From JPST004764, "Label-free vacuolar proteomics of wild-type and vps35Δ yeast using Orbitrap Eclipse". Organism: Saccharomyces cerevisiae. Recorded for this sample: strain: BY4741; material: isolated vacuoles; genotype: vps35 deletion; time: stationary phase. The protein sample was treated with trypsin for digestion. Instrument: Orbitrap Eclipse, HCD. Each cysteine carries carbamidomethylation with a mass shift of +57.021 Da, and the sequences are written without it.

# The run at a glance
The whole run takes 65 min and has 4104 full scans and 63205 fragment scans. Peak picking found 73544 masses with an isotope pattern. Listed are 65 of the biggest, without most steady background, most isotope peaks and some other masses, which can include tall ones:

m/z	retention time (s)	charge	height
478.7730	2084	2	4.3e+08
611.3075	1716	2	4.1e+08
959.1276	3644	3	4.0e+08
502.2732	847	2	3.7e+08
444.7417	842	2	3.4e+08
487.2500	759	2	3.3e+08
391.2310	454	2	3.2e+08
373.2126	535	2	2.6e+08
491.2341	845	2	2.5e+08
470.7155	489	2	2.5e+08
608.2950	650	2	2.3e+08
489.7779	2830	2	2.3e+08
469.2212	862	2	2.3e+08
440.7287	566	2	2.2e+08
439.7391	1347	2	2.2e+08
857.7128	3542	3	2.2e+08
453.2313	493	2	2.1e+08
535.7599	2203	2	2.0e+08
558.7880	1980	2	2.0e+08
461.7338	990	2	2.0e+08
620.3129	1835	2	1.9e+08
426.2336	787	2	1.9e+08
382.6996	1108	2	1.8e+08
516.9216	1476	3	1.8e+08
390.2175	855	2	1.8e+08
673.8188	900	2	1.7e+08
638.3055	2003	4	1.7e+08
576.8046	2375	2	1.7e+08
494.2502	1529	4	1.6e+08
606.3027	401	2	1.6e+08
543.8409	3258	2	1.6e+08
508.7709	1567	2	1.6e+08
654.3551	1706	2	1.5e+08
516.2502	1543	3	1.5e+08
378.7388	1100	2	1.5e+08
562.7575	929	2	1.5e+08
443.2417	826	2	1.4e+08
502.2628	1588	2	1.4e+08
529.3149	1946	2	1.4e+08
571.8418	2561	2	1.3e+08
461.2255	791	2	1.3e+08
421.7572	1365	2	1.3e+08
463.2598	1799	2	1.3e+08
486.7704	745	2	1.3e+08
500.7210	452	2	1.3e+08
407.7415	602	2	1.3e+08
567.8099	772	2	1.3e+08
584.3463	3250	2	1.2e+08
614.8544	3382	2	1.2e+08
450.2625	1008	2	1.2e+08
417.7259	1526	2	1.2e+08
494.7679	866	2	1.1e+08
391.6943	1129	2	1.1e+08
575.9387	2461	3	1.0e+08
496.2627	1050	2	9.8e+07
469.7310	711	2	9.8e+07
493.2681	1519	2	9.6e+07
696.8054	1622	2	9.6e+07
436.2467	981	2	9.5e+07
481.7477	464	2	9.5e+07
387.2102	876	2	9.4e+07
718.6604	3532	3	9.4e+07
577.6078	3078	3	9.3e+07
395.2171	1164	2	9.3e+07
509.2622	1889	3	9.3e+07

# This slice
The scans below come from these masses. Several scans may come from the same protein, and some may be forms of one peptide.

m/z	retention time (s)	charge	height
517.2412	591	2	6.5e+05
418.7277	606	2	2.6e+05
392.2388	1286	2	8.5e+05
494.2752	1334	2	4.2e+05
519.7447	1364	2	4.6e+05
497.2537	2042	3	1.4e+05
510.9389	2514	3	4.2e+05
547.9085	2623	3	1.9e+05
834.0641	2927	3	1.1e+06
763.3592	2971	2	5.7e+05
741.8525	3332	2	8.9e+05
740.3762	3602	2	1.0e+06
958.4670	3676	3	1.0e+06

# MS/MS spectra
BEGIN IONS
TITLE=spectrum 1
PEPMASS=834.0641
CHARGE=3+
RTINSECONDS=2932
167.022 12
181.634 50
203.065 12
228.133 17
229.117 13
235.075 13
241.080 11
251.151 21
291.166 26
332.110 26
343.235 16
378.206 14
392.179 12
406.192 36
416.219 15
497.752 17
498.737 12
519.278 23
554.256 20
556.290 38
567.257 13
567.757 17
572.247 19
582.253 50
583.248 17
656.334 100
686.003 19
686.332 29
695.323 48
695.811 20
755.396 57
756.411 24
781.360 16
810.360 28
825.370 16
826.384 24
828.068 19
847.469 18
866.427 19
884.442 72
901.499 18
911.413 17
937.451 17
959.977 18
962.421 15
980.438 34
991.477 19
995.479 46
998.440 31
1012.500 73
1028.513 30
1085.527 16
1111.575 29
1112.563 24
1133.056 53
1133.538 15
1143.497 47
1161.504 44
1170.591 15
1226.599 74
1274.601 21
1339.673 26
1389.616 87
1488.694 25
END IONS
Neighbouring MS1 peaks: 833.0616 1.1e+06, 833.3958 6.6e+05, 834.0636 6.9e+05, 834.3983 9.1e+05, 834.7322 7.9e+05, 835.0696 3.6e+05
Peak labels: 291.166 y3 +GSK; 406.192 y4 +D; 519.278 y5 +I; 656.334 y6 +H; 755.396 y7 +V; 378.206 y7++; 884.442 y8 +E; 1012.500 y9 +Q; 1111.575 y10 +V; 556.290 y10++; 1226.599 y11 +D; 1339.673 y12 +L; 959.977 y17++; 1028.513 y18++ +H; 203.065 b2 +SD; 332.110 b3 +E; 582.253 b5 +LH; 695.323 b6 +L; 810.360 b7 +D; 911.413 b8 +T; 998.440 b9 +S; 1161.504 b10 +Y; 1274.601 b11 +L; 1389.616 b12 +D; 1488.694 b13 +V; 991.477 b17++; 866.427 y8-H2O; 995.479 y9-NH3; 497.752 y9-H2O++; 980.438 b9-H2O; 1143.497 b10-H2O; 572.247 b10-H2O++; 554.256 a5; 828.068 precursor-H2O+++; 228.133 int VQ; 229.117 int LD; 251.151 int LH; 392.179 int YLD
Proposed sequence: SDELHLDTSYLDVQEVHIDGSK [very high]
Source protein: Leucine aminopeptidase 2 (LAP2, Q10740)

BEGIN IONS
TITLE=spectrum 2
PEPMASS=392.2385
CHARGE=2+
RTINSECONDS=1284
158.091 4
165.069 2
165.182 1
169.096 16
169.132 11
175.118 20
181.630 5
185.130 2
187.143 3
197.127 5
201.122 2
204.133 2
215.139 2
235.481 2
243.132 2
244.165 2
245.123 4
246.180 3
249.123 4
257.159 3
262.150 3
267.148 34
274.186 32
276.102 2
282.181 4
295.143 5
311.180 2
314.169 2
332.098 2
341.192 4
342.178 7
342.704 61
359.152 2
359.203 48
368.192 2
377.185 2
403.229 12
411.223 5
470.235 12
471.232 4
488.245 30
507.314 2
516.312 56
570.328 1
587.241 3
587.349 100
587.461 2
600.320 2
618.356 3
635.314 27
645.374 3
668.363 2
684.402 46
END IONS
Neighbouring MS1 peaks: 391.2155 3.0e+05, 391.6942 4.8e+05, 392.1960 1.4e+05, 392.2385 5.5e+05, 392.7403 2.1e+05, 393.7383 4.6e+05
Peak labels: 175.118 y1 +R; 274.186 y2 +V; 403.229 y3 +E; 516.312 y4 +L; 587.349 y5 +A; 684.402 y6 +P; 342.704 y6++; 197.127 b2 +VP; 158.091 y1-NH3; 257.159 y2-NH3; 570.328 y5-NH3; 169.132 a2; 169.096 int PA; 215.139 int LE-CO; 243.132 int LE; 282.181 int PAL; 314.169 int ALE; 411.223 int PALE
Proposed sequence: VPALEVR [very high]
Source protein: Nucleus export protein BRR6 (BRR6, P53062)

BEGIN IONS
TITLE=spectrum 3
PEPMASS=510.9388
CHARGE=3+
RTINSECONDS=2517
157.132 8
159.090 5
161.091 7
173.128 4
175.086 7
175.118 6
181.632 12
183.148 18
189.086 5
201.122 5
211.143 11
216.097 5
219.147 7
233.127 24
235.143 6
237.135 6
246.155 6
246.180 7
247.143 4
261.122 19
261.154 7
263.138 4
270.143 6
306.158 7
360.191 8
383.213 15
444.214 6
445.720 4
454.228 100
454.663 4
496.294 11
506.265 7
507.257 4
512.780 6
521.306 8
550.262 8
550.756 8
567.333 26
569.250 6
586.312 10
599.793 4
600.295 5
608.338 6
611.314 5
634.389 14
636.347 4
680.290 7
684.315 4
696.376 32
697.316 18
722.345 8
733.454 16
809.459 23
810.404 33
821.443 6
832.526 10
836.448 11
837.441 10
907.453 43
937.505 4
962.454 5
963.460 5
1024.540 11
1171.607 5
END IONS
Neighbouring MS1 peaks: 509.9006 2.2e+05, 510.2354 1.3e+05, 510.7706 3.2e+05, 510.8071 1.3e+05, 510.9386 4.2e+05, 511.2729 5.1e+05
Peak labels: 175.118 y1 +R; 246.155 y2 +A; 383.213 y3 +H; 496.294 y4 +I; 567.333 y5 +A; 696.376 y6 +E; 809.459 y7 +L; 1024.540 y9 +SQ; 512.780 y9++; 1171.607 y10 +F; 586.312 y10++; 261.122 b2 +PY; 360.191 b3 +V; 507.257 b4 +F; 722.345 b6 +SQ; 233.127 a2
Proposed sequence: PYVFSQLEAIHAR [very high]
Source protein: Leucine aminopeptidase 2 (LAP2, Q10740)

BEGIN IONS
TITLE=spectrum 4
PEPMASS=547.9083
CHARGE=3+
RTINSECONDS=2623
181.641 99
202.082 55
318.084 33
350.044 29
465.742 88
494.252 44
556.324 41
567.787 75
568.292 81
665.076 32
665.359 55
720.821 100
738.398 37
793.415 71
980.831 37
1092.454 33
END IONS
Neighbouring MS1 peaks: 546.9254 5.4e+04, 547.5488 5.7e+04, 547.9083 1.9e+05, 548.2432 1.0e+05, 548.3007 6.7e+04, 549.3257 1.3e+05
Peak labels: no assignments
Proposed sequence: unidentified

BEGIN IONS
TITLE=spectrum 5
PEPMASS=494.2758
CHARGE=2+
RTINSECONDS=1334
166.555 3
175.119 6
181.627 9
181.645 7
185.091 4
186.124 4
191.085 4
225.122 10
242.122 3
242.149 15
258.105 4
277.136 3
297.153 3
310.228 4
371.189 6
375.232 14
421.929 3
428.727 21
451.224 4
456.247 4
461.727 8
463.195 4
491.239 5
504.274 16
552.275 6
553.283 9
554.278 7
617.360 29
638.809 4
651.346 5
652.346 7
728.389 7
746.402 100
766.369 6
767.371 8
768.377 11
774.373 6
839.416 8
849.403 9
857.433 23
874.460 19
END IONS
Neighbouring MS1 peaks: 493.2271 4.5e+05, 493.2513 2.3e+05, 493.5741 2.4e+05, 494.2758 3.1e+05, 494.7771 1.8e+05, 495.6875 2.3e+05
Peak labels: 175.119 y1 +R; 375.232 y3 +SI; 504.274 y4 +E; 617.360 y5 +I; 746.402 y6 +E; 874.460 y7 +Q; 242.149 b2 +IQ; 371.189 b3 +E; 728.389 y6-H2O; 857.433 y7-NH3; 428.727 y7-H2O++; 225.122 b2-NH3; 258.105 int QE
Proposed sequence: IQEIESIR [very high]
Source protein: Protein MLP2 (MLP2, P40457)

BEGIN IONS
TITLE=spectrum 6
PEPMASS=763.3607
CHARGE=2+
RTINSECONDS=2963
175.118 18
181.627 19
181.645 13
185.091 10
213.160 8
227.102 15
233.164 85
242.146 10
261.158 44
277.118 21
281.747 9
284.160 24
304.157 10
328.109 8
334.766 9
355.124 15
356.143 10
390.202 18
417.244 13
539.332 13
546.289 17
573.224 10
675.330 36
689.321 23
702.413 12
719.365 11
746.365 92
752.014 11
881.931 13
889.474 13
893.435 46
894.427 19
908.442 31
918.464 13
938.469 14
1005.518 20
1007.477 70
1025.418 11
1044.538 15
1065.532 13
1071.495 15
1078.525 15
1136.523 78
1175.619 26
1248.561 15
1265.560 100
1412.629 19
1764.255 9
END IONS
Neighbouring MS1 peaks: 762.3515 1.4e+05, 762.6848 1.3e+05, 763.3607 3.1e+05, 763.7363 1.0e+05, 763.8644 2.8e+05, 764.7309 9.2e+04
Peak labels: 175.118 y1 +R; 304.157 y2 +E; 417.244 y3 +I; 546.289 y4 +E; 675.330 y5 +E; 746.365 y6 +A; 893.435 y7 +F; 1007.477 y8 +N; 1136.523 y9 +E; 1265.560 y10 +E; 1412.629 y11 +F; 261.158 b2 +LF; 390.202 b3 +E; 233.164 a2; 277.118 int FE
Proposed sequence: LFEENFAEEIER [very high]
Source protein: DOCK-like protein 1 (DCK1, Q06409)

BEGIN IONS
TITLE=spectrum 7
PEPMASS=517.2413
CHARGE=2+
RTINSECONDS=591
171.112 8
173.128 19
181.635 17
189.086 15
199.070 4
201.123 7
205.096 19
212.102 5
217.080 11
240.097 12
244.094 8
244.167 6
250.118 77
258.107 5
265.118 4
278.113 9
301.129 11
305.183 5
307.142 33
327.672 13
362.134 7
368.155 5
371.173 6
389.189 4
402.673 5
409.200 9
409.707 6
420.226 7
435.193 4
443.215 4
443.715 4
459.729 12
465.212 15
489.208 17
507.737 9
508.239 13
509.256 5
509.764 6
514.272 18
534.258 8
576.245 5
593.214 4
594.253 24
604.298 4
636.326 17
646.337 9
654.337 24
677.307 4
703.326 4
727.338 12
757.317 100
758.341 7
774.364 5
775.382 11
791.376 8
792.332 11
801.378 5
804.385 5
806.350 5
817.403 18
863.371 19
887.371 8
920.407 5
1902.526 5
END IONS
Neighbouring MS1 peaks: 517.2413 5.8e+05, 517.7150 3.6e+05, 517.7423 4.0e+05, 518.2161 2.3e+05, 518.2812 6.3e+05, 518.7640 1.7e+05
Peak labels: 307.142 y2 +CK; 420.226 y3 +I; 654.337 y5 +HP; 327.672 y5++; 817.403 y6 +Y; 409.200 y6++; 459.729 y7++ +T; 217.080 b2 +DT; 727.338 b6; 887.371 b7 +C; 199.070 b2-H2O; 362.134 b3-H2O; 189.086 a2; 508.239 precursor-H2O++; 371.173 int PIC
Proposed sequence: DTYHPICK [very high]
Source protein: Leucine aminopeptidase 2 (LAP2, Q10740)

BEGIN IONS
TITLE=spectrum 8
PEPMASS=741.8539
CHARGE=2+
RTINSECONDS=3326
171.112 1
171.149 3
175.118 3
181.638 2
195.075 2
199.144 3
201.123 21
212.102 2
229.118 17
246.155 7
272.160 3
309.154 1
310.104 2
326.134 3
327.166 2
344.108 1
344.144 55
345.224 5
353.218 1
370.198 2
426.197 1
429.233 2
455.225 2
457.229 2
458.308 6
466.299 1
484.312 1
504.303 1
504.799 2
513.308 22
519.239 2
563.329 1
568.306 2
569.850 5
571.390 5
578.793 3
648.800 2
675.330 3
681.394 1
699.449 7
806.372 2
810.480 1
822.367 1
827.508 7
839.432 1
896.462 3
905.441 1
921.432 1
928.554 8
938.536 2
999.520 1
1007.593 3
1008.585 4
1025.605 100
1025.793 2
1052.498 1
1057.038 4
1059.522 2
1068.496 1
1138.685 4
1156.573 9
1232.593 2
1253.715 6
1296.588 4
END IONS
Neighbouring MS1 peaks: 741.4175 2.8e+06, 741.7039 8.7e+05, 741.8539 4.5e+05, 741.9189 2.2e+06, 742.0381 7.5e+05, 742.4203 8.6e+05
Peak labels: 175.118 y1 +R; 246.155 y2 +A; 563.329 y5 +GIF; 839.432 y7 +FE; 896.462 y8 +G; 1059.522 y9 +Y; 1156.573 y10 +P; 578.793 y10++; 212.102 b2 +NP; 195.075 b2-NH3; 310.104 b3-NH3
Proposed sequence: NPDPYGFEGIFAR [high]
Source protein: DOCK-like protein 1 (DCK1, Q06409)
Probable co-eluting peptide: DLDLPTQQILVAR, charge 2, m/z 741.42; its peaks: 229.118 b2; 344.144 b3; 345.224 y3; 457.229 b4; 458.308 y4; 571.390 y5; 699.449 y6; 827.508 y7; 928.554 y8; 1025.605 y9; 1138.685 y10; 1253.715 y11

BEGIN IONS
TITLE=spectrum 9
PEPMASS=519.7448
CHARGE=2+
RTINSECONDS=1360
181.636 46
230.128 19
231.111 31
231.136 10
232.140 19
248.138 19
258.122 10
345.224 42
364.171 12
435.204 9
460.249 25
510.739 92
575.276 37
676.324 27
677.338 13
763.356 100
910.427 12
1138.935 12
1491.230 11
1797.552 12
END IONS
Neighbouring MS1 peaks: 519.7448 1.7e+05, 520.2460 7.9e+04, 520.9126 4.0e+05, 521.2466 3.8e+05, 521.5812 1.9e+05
Peak labels: 232.140 y2 +GR; 345.224 y3 +L; 460.249 y4 +D; 575.276 y5 +D; 676.324 y6 +T; 763.356 y7 +S; 910.427 y8 +F; 258.122 b2-H2O; 248.138 a2; 510.739 precursor-H2O++
Proposed sequence: QFSTDDLGR [very high]
Source protein: DOCK-like protein 1 (DCK1, Q06409)

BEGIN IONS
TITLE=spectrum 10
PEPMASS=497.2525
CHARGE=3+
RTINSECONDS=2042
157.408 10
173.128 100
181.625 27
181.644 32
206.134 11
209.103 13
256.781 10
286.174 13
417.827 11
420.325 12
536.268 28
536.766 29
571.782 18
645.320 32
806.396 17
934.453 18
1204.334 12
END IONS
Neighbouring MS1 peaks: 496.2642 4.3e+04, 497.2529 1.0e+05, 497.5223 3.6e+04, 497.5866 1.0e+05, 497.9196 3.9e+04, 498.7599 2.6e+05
Peak labels: 806.396 y7; 934.453 y8 +Q; 536.268 y9++ +H; 571.782 y10++ +A; 645.320 y11++ +F; 173.128 a2; 209.103 int AH; 536.766 y9++ isotope
Proposed sequence: SLFAHQDSIMNVK [high]
Source protein: U3 small nucleolar RNA-associated protein 12 (DIP2, Q12220)

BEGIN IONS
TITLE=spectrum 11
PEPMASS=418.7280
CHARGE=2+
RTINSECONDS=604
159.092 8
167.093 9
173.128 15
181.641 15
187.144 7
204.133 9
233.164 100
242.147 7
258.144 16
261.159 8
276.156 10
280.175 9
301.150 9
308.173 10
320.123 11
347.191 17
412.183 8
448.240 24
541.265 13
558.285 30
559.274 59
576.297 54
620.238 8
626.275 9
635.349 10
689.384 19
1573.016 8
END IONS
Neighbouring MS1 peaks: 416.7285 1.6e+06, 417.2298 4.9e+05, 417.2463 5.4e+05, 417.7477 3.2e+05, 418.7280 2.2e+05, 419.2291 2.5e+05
Peak labels: 276.156 y2 +EK; 347.191 y3 +A; 448.240 y4 +T; 576.297 y5 +Q; 689.384 y6 +I; 261.159 b2 +FI; 258.144 y2-H2O; 558.285 y5-H2O; 559.274 y5-NH3; 233.164 a2; 242.147 int IQ; 301.150 int QTA
Proposed sequence: FIQTAEK [very high]
Source protein: Leucine aminopeptidase 2 (LAP2, Q10740)

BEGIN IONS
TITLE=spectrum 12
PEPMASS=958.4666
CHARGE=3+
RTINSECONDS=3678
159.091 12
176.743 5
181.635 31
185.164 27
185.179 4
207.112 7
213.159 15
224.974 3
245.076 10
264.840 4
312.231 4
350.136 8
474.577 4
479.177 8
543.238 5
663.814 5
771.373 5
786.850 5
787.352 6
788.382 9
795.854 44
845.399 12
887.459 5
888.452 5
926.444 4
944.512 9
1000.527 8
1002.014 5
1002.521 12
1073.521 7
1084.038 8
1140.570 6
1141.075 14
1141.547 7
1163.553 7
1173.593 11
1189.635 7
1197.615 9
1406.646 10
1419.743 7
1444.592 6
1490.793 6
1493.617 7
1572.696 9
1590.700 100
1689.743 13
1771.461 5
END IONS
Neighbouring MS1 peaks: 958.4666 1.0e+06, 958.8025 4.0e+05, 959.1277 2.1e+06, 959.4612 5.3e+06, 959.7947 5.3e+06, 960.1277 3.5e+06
Peak labels: 1173.593 y10; 1419.743 y12 +FV; 1490.793 y13 +A; 888.452 y16++ +N(deam)GL; 1002.521 y18++ +DL; 1084.038 y19++ +Y; 1141.075 y20++ +N; 1197.615 y21++ +I; 350.136 b3 +AYD; 479.177 b4 +E; 207.112 a2
Proposed sequence: AYDEINYDLN(deam)GLAFVHDQIAGIYTR isolated at M+1 [high]
Source protein: DOCK-like protein 1 (DCK1, Q06409)

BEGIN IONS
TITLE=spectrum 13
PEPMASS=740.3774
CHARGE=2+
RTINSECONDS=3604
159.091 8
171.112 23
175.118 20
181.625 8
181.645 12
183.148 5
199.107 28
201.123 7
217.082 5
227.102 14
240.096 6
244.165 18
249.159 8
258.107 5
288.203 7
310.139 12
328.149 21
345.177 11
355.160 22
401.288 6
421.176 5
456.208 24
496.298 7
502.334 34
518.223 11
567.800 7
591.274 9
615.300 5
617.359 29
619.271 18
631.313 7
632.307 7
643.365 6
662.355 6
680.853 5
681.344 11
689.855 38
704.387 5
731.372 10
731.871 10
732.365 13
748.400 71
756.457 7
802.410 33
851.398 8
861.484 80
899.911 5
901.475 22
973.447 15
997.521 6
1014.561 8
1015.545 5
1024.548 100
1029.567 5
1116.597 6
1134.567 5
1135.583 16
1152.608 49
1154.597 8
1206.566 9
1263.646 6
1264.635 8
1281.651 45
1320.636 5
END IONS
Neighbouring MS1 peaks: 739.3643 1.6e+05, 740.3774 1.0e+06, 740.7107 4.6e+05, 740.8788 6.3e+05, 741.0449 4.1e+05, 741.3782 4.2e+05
Peak labels: 175.118 y1 +R; 288.203 y2 +L; 401.288 y3 +L; 502.334 y4 +T; 617.359 y5 +D; 748.400 y6 +M; 861.484 y7 +I; 1024.548 y8 +Y; 1152.608 y9 +Q; 1281.651 y10 +E; 689.855 y11++ +P; 199.107 b2 +TP; 328.149 b3 +E; 456.208 b4 +Q; 619.271 b5 +Y; 1135.583 y9-NH3; 567.800 y9-H2O++; 1263.646 y10-H2O; 680.853 y11-H2O++; 681.344 y11-NH3++; 310.139 b3-H2O; 171.112 a2; 591.274 a5; 731.372 precursor-H2O++; 731.871 precursor-NH3++; 217.082 int DT; 227.102 int PE; 240.096 int EQ-H2O; 258.107 int EQ; 355.160 int PEQ; 518.223 int PEQY
Proposed sequence: TPEQYIMDTLLR [very high]
Source protein: U3 small nucleolar RNA-associated protein 12 (DIP2, Q12220)

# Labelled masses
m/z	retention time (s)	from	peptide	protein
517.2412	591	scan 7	DTYHPICK	LAP2
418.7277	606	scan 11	FIQTAEK	LAP2
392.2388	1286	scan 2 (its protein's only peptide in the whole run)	VPALEVR	BRR6 (rests on one peptide)
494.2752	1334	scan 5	IQEIESIR	MLP2
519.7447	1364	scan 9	QFSTDDLGR	DCK1
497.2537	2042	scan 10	SLFAHQDSIMNVK	DIP2
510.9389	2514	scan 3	PYVFSQLEAIHAR	LAP2
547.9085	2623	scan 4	unknown	-
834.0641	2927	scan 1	SDELHLDTSYLDVQEVHIDGSK	LAP2
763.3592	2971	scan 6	LFEENFAEEIER	DCK1
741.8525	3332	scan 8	NPDPYGFEGIFAR	DCK1
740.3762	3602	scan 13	TPEQYIMDTLLR	DIP2
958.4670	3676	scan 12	AYDEINYDLN(deam)GLAFVHDQIAGIYTR isolated at M+1	DCK1

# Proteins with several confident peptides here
- Scans 1, 3, 7 and 11: 4 peptides of Leucine aminopeptidase 2 (LAP2, Q10740). These scans cover residues 103-124, 179-191, 285-291 and 655-662 of its 671 residues.
- Scans 6, 8, 9 and 12: 4 peptides of DOCK-like protein 1 (DCK1, Q06409). These scans cover residues 259-271, 1505-1529, 1761-1769 and 1807-1818 of its 1932 residues.
- Scans 10 and 13: 2 peptides of U3 small nucleolar RNA-associated protein 12 (DIP2, Q12220). These scans cover residues 610-622 and 800-811 of its 943 residues.